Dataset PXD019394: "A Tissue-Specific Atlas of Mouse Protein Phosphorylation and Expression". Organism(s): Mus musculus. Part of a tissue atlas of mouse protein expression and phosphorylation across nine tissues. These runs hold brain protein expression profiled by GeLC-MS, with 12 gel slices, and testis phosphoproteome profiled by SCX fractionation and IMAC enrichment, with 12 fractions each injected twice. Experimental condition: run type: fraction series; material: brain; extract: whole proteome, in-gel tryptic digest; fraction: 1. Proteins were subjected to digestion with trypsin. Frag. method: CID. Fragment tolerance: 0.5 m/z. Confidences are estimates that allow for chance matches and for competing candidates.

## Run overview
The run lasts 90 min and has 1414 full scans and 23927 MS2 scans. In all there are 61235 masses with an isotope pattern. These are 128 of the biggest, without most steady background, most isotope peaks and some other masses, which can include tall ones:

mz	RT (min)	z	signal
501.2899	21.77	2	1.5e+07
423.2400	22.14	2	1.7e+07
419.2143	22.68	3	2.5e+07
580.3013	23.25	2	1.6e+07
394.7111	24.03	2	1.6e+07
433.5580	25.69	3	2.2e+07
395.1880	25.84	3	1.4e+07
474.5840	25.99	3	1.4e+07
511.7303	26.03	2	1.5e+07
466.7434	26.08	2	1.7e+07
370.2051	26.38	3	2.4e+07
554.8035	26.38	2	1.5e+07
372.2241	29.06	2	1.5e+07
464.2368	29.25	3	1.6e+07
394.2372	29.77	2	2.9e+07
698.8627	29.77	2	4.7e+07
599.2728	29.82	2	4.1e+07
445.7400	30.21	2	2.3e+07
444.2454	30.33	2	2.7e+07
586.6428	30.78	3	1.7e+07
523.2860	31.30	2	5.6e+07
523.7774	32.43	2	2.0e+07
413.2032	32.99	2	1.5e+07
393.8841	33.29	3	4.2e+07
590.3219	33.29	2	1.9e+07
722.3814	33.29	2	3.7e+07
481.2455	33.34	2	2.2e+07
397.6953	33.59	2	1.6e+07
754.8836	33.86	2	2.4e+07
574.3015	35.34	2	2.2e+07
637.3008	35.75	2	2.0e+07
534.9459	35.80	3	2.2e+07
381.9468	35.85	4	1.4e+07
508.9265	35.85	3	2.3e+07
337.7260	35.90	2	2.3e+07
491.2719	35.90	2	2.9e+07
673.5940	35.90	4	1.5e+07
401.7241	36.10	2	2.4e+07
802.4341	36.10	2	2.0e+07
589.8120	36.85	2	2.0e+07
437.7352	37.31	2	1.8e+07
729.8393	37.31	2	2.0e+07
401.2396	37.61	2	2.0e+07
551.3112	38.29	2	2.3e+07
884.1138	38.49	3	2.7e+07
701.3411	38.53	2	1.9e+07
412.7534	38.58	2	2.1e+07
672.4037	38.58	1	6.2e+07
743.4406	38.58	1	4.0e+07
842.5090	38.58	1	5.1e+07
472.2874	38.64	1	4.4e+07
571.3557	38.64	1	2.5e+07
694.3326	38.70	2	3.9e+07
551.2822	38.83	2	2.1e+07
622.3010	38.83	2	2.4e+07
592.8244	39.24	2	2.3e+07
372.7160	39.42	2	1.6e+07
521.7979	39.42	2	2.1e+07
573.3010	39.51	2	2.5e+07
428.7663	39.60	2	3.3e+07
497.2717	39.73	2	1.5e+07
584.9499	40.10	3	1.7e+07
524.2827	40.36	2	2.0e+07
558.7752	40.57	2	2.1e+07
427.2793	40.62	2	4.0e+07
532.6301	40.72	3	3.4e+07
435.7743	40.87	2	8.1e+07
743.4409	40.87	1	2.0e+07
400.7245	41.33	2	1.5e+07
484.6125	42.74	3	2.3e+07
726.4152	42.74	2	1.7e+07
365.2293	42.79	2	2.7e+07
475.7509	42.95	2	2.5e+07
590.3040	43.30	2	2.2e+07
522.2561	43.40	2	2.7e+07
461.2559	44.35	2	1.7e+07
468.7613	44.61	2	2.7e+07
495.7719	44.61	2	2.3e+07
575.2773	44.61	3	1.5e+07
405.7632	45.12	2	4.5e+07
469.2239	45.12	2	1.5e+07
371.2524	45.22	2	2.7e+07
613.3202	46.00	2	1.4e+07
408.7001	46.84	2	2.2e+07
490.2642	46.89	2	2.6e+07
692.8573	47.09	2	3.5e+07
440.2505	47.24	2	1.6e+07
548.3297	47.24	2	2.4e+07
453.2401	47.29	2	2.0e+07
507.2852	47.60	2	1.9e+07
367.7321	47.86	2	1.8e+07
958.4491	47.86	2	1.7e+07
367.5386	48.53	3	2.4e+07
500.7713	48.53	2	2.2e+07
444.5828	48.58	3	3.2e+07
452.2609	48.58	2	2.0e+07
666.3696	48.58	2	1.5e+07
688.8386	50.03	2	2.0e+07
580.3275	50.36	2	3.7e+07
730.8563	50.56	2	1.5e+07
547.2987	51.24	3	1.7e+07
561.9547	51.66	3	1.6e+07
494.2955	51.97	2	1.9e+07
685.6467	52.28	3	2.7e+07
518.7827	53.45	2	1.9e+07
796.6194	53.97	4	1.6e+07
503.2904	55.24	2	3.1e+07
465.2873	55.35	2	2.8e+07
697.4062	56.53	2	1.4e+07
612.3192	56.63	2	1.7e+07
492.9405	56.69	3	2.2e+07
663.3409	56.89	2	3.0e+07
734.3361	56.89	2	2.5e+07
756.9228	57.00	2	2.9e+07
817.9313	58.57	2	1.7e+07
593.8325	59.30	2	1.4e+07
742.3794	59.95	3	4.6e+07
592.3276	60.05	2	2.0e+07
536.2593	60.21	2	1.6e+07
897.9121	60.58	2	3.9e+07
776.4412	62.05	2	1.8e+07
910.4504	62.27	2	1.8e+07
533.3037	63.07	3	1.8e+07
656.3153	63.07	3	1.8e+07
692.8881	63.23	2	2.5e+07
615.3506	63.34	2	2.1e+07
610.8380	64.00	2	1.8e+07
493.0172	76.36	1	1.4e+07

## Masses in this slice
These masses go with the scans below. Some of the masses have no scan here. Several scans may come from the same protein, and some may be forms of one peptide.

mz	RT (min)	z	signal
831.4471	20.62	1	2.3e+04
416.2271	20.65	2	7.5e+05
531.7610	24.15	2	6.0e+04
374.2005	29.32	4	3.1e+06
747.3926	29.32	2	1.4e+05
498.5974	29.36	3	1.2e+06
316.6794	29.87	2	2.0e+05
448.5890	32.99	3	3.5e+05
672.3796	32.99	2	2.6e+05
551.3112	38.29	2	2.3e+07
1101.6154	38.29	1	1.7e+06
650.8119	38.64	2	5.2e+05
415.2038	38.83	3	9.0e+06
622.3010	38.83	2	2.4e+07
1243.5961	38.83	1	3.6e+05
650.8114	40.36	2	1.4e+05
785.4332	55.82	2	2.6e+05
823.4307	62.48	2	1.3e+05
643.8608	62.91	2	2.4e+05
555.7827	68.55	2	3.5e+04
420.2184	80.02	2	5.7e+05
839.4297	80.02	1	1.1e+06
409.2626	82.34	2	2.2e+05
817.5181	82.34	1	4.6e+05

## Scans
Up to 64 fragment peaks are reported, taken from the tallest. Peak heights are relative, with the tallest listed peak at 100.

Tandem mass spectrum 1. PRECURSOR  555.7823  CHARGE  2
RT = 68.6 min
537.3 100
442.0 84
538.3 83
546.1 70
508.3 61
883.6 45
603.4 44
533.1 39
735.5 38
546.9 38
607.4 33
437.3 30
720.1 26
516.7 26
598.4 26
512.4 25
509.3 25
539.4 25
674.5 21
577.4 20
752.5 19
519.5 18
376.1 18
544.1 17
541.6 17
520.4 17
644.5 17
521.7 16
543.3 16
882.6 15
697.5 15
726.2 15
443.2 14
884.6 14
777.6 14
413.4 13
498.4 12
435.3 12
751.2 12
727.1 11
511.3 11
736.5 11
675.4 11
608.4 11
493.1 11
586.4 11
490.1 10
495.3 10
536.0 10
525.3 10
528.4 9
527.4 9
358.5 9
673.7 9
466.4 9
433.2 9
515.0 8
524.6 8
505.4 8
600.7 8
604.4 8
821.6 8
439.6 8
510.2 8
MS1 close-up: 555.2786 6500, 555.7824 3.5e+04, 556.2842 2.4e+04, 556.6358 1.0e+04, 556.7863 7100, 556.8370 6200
Peaks accounted for: y3 at 437.3 | y7++ at 442.0 | y4 at 508.3 | y4 iso1 at 509.3 | b5-NH3 at 586.4 | b5 at 603.4 | b5 iso1 at 604.4 | y5 at 607.4 | y5 iso1 at 608.4 | b6 at 674.5 | b6 iso1 at 675.4 | y6 at 735.5 | y6 iso1 at 736.5 | b7 at 821.6 | y7 at 882.6
Possible sequences:
- DLFQVAFN[Deamidated]R, probability 98%

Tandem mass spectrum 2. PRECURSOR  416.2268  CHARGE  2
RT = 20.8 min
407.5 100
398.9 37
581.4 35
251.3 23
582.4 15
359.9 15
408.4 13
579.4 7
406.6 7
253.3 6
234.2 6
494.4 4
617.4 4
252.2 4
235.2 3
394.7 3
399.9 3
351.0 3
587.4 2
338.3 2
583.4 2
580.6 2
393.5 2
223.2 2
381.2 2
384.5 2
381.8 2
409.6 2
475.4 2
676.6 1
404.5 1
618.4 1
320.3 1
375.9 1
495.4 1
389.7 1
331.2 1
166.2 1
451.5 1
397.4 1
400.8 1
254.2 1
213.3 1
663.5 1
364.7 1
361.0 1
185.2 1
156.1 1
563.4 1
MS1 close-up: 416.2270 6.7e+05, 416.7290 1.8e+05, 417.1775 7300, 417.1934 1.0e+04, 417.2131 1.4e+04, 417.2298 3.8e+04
Peaks accounted for: b2-NH3 at 234.2 | b2 at 251.3 | y2 at 253.3 | b3 at 338.3 | y6++ at 359.9 | precursor-H2O++ at 407.5 | y4 at 494.4 | y4 iso1 at 495.4 | b5 at 579.4 | b5 iso1 at 580.6 | y5 at 581.4 | y5 iso1 at 582.4
Possible sequences:
- LHSLQPH, probability 99%

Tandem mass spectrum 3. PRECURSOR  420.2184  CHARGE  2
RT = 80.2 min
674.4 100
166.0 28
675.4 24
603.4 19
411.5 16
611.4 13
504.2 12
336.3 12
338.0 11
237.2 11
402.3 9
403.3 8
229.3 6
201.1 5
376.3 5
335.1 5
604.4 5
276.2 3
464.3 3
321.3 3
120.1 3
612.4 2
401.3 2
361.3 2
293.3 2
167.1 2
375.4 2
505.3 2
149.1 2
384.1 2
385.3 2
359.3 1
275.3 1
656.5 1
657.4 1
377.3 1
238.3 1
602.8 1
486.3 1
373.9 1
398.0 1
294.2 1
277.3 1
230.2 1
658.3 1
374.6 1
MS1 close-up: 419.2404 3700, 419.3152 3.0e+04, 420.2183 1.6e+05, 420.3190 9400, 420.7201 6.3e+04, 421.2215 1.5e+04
Relative to scan 1, the neutral mass is about 271.13 Da lighter. Recurring here: scan 1's b5 and b6. Shifted by that mass: that scan's y3 to 166.0 (y1 here), y4 to 237.2 (y2 here), y5 to 336.3 (y3 here), y6 to 464.3 (y4 here), y7 to 611.4 (y5 here).
Peaks accounted for: immonium F at 120.1 | y1 at 166.0 | a2 at 201.1 | b2 at 229.3 | y2 at 237.2 | y3 at 336.3 | b3 at 376.3 | b3 iso1 at 377.3 | precursor-H2O++ at 411.5 | y4 at 464.3 | b4 at 504.2 | b4 iso1 at 505.3 | b5 at 603.4 | b5 iso1 at 604.4 | y5 at 611.4 | y5 iso1 at 612.4 | b6 at 674.4 | b6 iso1 at 675.4
Possible sequences:
- DLFQVAF, probability 99%

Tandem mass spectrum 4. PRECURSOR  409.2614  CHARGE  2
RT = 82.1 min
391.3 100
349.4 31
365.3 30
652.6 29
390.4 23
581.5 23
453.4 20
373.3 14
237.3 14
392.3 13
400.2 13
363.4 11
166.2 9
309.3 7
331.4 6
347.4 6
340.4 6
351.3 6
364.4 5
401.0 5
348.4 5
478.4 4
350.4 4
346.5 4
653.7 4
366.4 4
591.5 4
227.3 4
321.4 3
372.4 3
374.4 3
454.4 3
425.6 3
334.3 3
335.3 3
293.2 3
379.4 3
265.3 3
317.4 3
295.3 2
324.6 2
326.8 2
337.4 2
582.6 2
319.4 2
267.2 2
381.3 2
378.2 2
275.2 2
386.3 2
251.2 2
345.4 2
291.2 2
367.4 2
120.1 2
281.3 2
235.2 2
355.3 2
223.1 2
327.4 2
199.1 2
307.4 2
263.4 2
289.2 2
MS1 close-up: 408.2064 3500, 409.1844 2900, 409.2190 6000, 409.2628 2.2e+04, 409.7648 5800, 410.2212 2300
Peaks accounted for: y1 at 166.2 | b2 at 227.3 | y2 at 237.3 | b3 at 340.4 | y3 at 365.3 | y3 iso1 at 366.4 | precursor-H2O++ at 400.2 | b4 at 453.4 | b4 iso1 at 454.4 | y4 at 478.4 | b5 at 581.5 | b5 iso1 at 582.6 | y5 at 591.5 | b6 at 652.6 | b6 iso1 at 653.7
Possible sequences:
- LLLIQAF, probability 98%

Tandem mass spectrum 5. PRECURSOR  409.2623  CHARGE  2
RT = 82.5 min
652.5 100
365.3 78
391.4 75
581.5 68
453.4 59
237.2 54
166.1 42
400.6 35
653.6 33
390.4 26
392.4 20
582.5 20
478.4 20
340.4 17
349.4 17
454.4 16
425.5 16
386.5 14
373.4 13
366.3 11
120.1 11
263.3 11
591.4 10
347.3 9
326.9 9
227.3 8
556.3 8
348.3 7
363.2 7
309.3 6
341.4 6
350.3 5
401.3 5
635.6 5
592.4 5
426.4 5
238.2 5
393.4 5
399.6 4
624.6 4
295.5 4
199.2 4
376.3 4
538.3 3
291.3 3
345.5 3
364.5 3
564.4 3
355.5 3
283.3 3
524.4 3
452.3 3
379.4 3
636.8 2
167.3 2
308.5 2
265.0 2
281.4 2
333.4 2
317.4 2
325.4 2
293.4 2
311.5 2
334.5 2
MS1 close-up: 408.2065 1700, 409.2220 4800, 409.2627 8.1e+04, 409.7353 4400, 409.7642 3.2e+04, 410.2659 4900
Same precursor as scan 4 and at about the same time. Shared peaks include scan 4's b4, b5, b6, y1, y2, y3, y4 and y5.
Peaks accounted for: immonium F at 120.1 | y1 at 166.1 | a2 at 199.2 | b2 at 227.3 | y2 at 237.2 | b3 at 340.4 | y3-H2O at 347.3 | y3 at 365.3 | y3 iso1 at 366.3 | precursor-H2O++ at 400.6 | a4 at 425.5 | b4 at 453.4 | b4 iso1 at 454.4 | y4 at 478.4 | b5-NH3 at 564.4 | b5 at 581.5 | b5 iso1 at 582.5 | y5 at 591.4 | y5 iso1 at 592.4 | b6 at 652.5 | b6 iso1 at 653.6
Possible sequences:
- LLLIQAF, probability 99%

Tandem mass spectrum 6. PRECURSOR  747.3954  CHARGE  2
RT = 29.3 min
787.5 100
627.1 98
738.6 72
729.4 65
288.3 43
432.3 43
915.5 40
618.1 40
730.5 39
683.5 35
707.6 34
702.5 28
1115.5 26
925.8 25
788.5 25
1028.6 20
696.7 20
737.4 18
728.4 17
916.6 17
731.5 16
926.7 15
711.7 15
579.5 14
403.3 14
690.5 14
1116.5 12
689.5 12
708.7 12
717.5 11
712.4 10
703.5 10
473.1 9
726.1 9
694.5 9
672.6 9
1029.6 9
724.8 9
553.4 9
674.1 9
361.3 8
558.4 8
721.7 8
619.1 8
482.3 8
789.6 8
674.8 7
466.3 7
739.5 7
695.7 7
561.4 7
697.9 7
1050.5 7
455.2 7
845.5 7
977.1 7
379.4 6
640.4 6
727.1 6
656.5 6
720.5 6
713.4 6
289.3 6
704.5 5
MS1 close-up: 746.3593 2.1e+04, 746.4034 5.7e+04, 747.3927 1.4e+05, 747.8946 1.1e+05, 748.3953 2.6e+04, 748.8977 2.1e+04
Peaks accounted for: b3-H2O at 361.3 | b3 at 379.4 | b4 at 466.3 | y3 at 482.3 | y4 at 553.4 | y9++ at 558.4 | b5-H2O at 561.4 | b5 at 579.5 | y10++ at 627.1 | y11++ at 683.5 | b6-H2O at 689.5 | y5 or b6-NH3 at 690.5 | b6 at 707.6 | b6 iso1 at 708.7 | precursor-H2O++ at 738.6 | y6 at 787.5 | y6 iso1 at 788.5 | y7 at 915.5 | y7 iso1 at 916.6 | y8 at 1028.6 | y8 iso1 at 1029.6 | y9 at 1115.5 | y9 iso1 at 1116.5
Possible sequences:
- KLHSLQPHAC[Carbamidomethyl]FR, probability 99%

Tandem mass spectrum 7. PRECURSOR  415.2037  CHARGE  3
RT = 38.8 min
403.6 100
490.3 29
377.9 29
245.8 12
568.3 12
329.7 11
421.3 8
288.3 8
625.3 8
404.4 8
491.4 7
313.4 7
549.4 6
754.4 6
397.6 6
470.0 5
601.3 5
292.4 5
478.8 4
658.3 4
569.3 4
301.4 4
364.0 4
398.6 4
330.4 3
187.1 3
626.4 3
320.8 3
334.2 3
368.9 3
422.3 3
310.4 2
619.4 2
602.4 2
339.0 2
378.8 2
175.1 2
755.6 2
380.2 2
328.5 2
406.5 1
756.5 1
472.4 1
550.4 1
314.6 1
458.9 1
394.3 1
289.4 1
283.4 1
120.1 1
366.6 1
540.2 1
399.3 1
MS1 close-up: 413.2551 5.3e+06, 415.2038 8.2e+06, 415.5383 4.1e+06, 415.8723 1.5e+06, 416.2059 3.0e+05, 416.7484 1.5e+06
Peaks accounted for: y4++ at 245.8 | y2 at 288.3 | b2 at 292.4 | y5++ at 310.4 | b5++ at 313.4 | y6-H2O++ at 329.7 | b6++ at 377.9 | y7-H2O++ at 403.6 | b3 or b7++ at 421.3 | b8++ at 478.8 | y4 at 490.3 | y4 iso1 at 491.4 | b4 at 568.3 | b4 iso1 at 569.3 | y5-H2O at 601.3 | y5-H2O iso1 at 602.4 | y5 at 619.4 | b5 at 625.3 | b5 iso1 at 626.4 | b6 at 754.4 | b6 iso1 at 755.6
Possible sequences:
- KYEFGESDLR, probability 99%

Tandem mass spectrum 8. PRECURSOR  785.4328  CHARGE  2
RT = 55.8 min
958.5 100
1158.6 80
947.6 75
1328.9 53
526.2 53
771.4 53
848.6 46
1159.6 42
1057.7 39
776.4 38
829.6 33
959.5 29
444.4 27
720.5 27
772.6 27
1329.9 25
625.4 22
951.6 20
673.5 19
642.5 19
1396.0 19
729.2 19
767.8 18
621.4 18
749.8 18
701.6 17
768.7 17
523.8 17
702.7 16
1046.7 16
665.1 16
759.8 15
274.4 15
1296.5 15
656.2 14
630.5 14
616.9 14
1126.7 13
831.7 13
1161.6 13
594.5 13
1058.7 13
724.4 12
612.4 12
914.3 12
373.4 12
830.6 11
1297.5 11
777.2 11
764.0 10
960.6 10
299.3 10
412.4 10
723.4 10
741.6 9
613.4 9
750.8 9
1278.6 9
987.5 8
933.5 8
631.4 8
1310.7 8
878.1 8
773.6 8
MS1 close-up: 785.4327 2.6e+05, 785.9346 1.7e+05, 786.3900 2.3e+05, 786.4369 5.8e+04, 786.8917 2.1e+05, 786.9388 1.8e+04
Peaks accounted for: y2 at 274.4 | b3 at 299.3 | y3 at 373.4 | b4 at 412.4 | y4 at 444.4 | b6-H2O at 594.5 | b6 at 612.4 | y5 at 630.5 | y12++ at 665.1 | y6 at 701.6 | b7-H2O at 723.4 | b7-NH3 at 724.4 | y13++ at 729.2 | b7 at 741.6 | precursor-H2O++ at 776.4 | y7 at 829.6 | y7 iso1 at 830.6 | y8 at 958.5 | y8 iso1 at 959.5 | y9 at 1057.7 | y9 iso1 at 1058.7 | b10 at 1126.7 | y10 at 1158.6 | y10 iso1 at 1159.6 | y12-H2O at 1310.7 | y12 at 1328.9 | y12 iso1 at 1329.9 | b13 at 1396.0
Possible sequences:
- IQGLTVEQAE[Carbamidomethyl]AVVR, probability 90%

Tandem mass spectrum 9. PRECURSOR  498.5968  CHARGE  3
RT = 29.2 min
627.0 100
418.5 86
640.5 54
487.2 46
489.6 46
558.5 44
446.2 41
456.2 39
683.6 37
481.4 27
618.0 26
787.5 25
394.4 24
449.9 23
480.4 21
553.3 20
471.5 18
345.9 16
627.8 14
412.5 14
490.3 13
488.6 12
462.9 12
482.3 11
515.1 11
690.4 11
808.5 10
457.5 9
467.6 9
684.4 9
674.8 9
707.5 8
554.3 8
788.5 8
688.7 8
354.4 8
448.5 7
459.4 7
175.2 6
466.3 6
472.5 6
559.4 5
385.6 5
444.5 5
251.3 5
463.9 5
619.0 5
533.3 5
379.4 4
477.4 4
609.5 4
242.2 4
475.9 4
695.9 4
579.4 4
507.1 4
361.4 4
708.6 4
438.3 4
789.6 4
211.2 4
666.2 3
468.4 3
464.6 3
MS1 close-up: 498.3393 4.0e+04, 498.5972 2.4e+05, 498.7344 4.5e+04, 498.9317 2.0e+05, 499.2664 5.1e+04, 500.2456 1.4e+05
The same neutral mass as scan 6, in a different charge state and at about the same time. The peaks in common include that scan's b4, b5, b6, y4, y6, y9++, y10++ and y11++.
Peaks accounted for: y1 at 175.2 | b2 at 242.2 | b6++ at 354.4 | b3 at 379.4 | y10+++ at 418.5 | y11+++ at 456.2 | b4 at 466.3 | b8++ at 471.5 | y8++ at 515.1 | y4 at 553.3 | y4 iso1 at 554.3 | y9++ at 558.5 | b5 at 579.4 | y10-H2O++ at 618.0 | y10++ at 627.0 | y11++ at 683.6 | y5 at 690.4 | b6 at 707.5 | b6 iso1 at 708.6 | y6 at 787.5 | y6 iso1 at 788.5
Possible sequences:
- KLHSLQPHAC[Carbamidomethyl]FR, probability 99%

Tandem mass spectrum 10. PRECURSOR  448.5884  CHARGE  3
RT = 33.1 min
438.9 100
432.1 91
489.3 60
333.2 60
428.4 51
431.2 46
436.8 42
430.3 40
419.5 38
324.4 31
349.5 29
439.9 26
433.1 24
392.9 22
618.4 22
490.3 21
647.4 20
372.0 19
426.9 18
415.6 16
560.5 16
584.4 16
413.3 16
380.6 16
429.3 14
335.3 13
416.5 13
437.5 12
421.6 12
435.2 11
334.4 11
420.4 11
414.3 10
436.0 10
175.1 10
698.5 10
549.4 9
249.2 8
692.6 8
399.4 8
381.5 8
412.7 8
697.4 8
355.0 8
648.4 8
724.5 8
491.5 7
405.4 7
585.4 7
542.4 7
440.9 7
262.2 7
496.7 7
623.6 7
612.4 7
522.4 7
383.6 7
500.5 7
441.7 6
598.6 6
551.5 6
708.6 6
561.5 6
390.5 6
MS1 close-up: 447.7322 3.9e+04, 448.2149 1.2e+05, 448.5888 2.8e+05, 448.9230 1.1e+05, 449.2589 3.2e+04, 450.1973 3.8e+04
Peaks accounted for: y7++ at 324.4 | b6++ at 349.5 | y8++ at 380.6 | b7++ at 392.9 | b8++ at 428.4 | y9++ at 430.3 | y4 at 432.1 | y4 iso1 at 433.1 | y5 at 489.3 | y5 iso1 at 490.3 | b10++ at 500.5 | y6 at 560.5 | y6 iso1 at 561.5 | b5 at 584.4 | b5 iso1 at 585.4 | y7 at 647.4 | y7 iso1 at 648.4 | b6 at 697.4
Possible sequences:
- GKE[Carbamidomethyl]IVLSAGSTPK, probability 30%
- GK[Carbamidomethyl]EIVLSAGSTPK, probability 20%
- [Carbamidomethyl]-GKEIVLSAGSTPK, probability 20%
These differ only in where the modification sits.

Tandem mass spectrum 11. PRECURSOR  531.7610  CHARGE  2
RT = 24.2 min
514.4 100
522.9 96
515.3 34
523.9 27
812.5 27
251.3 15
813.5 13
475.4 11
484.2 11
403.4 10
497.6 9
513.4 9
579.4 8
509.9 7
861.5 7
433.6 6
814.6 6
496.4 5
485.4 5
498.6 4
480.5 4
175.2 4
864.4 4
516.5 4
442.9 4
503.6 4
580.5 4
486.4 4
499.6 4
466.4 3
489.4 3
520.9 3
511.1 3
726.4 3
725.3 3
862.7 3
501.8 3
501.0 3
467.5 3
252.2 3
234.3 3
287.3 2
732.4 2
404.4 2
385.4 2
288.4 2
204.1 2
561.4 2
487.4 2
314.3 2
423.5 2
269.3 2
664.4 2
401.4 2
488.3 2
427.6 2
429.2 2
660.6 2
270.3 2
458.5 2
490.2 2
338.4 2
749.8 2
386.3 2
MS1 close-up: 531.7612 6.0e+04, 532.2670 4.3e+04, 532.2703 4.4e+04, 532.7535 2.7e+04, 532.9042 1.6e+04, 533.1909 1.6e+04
Relative to scan 2, this peptide measures about 231.07 Da heavier. The peaks in common include scan 2's b2 and b5. Moved by the same mass, divided by the ion's charge: scan 2's y2 to 484.2 (y4 here), y5 to 812.5 (y7 here), y6++ to 475.4 (y8++ here).
Peaks accounted for: b2 at 251.3 | y8++ at 475.4 | y4 at 484.2 | y4 iso1 at 485.4 | precursor-H2O++ at 522.9 | b5-H2O at 561.4 | b5 at 579.4 | b5 iso1 at 580.5 | y7 at 812.5
Possible sequences:
- LHSLQPHAC[Carbamidomethyl], probability 99%

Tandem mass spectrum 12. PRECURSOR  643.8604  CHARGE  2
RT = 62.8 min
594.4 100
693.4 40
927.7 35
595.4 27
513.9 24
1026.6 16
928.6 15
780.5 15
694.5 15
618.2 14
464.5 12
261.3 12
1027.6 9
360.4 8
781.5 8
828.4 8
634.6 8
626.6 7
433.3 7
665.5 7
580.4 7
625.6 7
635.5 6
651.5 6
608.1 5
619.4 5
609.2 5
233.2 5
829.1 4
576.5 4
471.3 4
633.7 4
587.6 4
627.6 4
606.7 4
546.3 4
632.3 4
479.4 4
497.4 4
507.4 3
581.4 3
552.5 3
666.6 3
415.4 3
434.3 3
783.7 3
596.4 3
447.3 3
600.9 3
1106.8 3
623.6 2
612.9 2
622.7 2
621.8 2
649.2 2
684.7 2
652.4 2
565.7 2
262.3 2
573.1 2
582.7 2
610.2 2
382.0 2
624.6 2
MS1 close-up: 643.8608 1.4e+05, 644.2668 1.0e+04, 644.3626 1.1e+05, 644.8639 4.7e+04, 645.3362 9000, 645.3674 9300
Peaks accounted for: a2 at 233.2 | b2 at 261.3 | b3 at 360.4 | y8++ at 464.5 | y5 at 497.4 | b4 at 507.4 | y9++ at 513.9 | y6 at 594.4 | y6 iso1 at 595.4 | b5 at 693.4 | b5 iso1 at 694.5 | y7 at 780.5 | y7 iso1 at 781.5 | y8 at 927.7 | y8 iso1 at 928.6 | y9 at 1026.6 | y9 iso1 at 1027.6
Possible sequences:
- IFVFE[Carbamidomethyl]PPPGVK, probability 90%

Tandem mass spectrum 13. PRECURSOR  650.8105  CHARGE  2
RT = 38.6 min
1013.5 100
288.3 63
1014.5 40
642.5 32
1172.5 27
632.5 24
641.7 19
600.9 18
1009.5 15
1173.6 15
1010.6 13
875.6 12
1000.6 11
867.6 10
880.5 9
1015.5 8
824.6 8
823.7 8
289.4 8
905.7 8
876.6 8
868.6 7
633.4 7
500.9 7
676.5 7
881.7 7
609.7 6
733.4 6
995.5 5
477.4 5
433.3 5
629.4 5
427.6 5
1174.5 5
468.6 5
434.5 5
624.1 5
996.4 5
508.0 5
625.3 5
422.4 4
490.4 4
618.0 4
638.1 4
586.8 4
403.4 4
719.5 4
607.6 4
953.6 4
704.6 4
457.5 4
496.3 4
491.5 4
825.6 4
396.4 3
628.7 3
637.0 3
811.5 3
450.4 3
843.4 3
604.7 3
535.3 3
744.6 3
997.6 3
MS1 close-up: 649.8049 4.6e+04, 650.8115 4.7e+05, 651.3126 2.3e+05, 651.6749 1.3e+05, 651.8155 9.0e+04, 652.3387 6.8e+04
Relative to scan 7, this peptide measures about 57.02 Da heavier. The peaks in common include that scan's y2 and y4. Shifted by that mass: scan 7's b6 to 811.5, y5 to 676.5.
Peaks accounted for: y2 at 288.3 | y4 at 490.4 | precursor-H2O++ at 641.7 | y5 at 676.5 | y6 at 733.4 | b6 at 811.5 | y7 at 880.5 | b8-H2O at 995.5 | y8 at 1009.5 | b8 at 1013.5 | b8 iso1 at 1014.5 | y9 at 1172.5 | y9 iso1 at 1173.6
Possible sequences:
- KYEFGE[Carbamidomethyl]SDLR, probability 65%
- KYE[Carbamidomethyl]FGESDLR, probability 10%
These differ only in where the modification sits.

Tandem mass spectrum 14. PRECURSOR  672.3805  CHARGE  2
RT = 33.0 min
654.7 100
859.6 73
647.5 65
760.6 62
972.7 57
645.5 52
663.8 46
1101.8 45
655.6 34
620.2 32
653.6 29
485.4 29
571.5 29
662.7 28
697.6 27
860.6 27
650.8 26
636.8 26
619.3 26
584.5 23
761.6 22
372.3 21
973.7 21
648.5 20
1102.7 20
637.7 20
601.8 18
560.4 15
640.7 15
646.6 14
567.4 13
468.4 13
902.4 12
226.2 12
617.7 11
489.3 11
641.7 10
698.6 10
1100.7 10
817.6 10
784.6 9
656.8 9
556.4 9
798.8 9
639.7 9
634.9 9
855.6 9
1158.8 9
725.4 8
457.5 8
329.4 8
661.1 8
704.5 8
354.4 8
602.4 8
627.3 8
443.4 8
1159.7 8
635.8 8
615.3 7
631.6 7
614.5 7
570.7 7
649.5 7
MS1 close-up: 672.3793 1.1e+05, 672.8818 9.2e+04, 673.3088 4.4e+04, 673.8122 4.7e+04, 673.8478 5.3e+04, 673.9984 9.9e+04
Peaks accounted for: b2-NH3 or y2-H2O at 226.2 | b3-H2O at 354.4 | b3 at 372.3 | b4-NH3 at 468.4 | b4 at 485.4 | y5 at 489.3 | a5 at 556.4 | y6 at 560.4 | b5-NH3 at 567.4 | b5 at 584.5 | y7 at 647.5 | y7 iso1 at 648.5 | precursor-H2O++ at 663.8 | b6 at 697.6 | b6 iso1 at 698.6 | y8 at 760.6 | y8 iso1 at 761.6 | b7 at 784.6 | b8 at 855.6 | y9 at 859.6 | y9 iso1 at 860.6 | y10 at 972.7 | y10 iso1 at 973.7 | b11 at 1100.7 | y11 at 1101.8 | y11 iso1 at 1102.7
Possible sequences:
- [Carbamidomethyl]-GKEIVLSAGSTPK, probability 55%
- GK[Carbamidomethyl]EIVLSAGSTPK, probability 15%
- GKE[Carbamidomethyl]IVLSAGSTPK, probability 15%
These differ only in where the modification sits.

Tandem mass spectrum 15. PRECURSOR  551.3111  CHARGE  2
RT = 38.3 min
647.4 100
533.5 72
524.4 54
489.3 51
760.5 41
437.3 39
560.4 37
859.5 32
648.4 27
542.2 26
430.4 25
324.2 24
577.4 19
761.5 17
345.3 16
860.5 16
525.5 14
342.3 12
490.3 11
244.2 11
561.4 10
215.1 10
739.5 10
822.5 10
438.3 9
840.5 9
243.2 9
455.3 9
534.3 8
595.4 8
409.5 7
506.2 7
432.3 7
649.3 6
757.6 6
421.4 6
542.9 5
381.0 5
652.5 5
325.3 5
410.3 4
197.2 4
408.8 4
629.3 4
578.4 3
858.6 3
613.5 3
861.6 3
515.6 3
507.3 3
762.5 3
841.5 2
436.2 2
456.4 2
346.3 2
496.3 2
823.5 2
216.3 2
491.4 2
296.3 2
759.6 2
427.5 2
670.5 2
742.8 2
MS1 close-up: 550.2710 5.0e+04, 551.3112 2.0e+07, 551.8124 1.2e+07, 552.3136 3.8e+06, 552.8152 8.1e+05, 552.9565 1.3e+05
Peaks accounted for: a2 at 215.1 | b2 at 243.2 | y2 at 244.2 | b3-H2O at 324.2 | b3 at 342.3 | y3 at 345.3 | y9++ at 430.4 | y4 at 432.3 | b4-H2O at 437.3 | b4-H2O iso1 at 438.3 | b4 at 455.3 | b4 iso1 at 456.4 | y5 at 489.3 | y5 iso1 at 490.3 | b5-H2O at 524.4 | b5-H2O iso1 at 525.5 | y6 at 560.4 | y6 iso1 at 561.4 | b6-H2O at 595.4 | b6 at 613.5 | y7-H2O at 629.3 | y7 at 647.4 | y7 iso1 at 648.4 | b7-H2O at 652.5 | b7 at 670.5 | b8-H2O at 739.5 | b8 at 757.6 | y8 at 760.5 | y8 iso1 at 761.5 | b9-H2O at 840.5 | b9 at 858.6 | y9 at 859.5 | y9 iso1 at 860.5
Possible sequences:
- EIVLSAGSTPK, probability 99%

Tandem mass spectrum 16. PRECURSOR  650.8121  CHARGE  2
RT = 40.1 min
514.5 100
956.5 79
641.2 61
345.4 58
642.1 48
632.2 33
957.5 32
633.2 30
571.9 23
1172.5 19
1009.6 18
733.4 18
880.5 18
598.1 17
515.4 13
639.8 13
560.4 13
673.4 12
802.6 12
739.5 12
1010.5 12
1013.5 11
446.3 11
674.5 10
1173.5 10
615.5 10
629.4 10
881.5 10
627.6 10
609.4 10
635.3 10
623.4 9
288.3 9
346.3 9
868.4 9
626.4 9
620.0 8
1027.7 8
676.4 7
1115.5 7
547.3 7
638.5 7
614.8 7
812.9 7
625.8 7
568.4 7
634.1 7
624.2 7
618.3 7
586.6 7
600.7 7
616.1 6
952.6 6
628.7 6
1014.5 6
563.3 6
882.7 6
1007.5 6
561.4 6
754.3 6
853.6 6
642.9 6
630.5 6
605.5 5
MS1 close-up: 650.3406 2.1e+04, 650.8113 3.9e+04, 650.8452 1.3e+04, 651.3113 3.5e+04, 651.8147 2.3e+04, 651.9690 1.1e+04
Peaks accounted for: nothing assigned
Possible sequences: unassigned

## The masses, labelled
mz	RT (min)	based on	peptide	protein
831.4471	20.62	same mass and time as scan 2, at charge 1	LHSLQPH	Dync1h1
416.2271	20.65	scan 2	LHSLQPH	Dync1h1
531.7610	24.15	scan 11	LHSLQPHAC[Carbamidomethyl]	Dync1h1
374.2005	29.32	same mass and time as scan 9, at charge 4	KLHSLQPHAC[Carbamidomethyl]FR	Dync1h1
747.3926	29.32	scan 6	KLHSLQPHAC[Carbamidomethyl]FR	Dync1h1
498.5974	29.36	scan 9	KLHSLQPHAC[Carbamidomethyl]FR	Dync1h1
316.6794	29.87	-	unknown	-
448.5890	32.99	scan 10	GKE[Carbamidomethyl]IVLSAGSTPK (only a guess)	Dync1h1, if the peptide is right
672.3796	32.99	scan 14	[Carbamidomethyl]-GKEIVLSAGSTPK (site uncertain)	Dync1h1
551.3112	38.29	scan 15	EIVLSAGSTPK	Dync1h1
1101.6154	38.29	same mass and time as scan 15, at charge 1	EIVLSAGSTPK	Dync1h1
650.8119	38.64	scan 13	KYEFGE[Carbamidomethyl]SDLR (uncertain)	Dync1h1, if the peptide is right
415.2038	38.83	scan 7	KYEFGESDLR	Dync1h1
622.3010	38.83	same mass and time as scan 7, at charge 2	KYEFGESDLR	Dync1h1
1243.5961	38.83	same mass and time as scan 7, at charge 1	KYEFGESDLR	Dync1h1
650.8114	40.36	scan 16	unknown	-
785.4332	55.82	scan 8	IQGLTVEQAE[Carbamidomethyl]AVVR	Dync1h1
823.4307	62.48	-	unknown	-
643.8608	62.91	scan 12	IFVFE[Carbamidomethyl]PPPGVK	Dync1h1
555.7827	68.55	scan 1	DLFQVAFN[Deamidated]R	Dync1h1
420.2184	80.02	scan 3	DLFQVAF	Dync1h1
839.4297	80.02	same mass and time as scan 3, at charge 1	DLFQVAF	Dync1h1
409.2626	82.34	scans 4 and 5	LLLIQAF	Dync1h1
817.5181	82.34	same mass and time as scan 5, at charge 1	LLLIQAF	Dync1h1

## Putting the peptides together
- Scans 1, 2, 3, 4, 5, 6, 7, 8, 9, 11, 12, 14 and 15: 11 peptides of Cytoplasmic dynein 1 heavy chain 1 (Dync1h1, Q9JHU4). These scans cover residues 3860-3868, 3909-3935, 3988-3994, 4110-4121, 4142-4152 and 4202-4211 of its 4644 residues. Scans 10 and 13 may belong here too.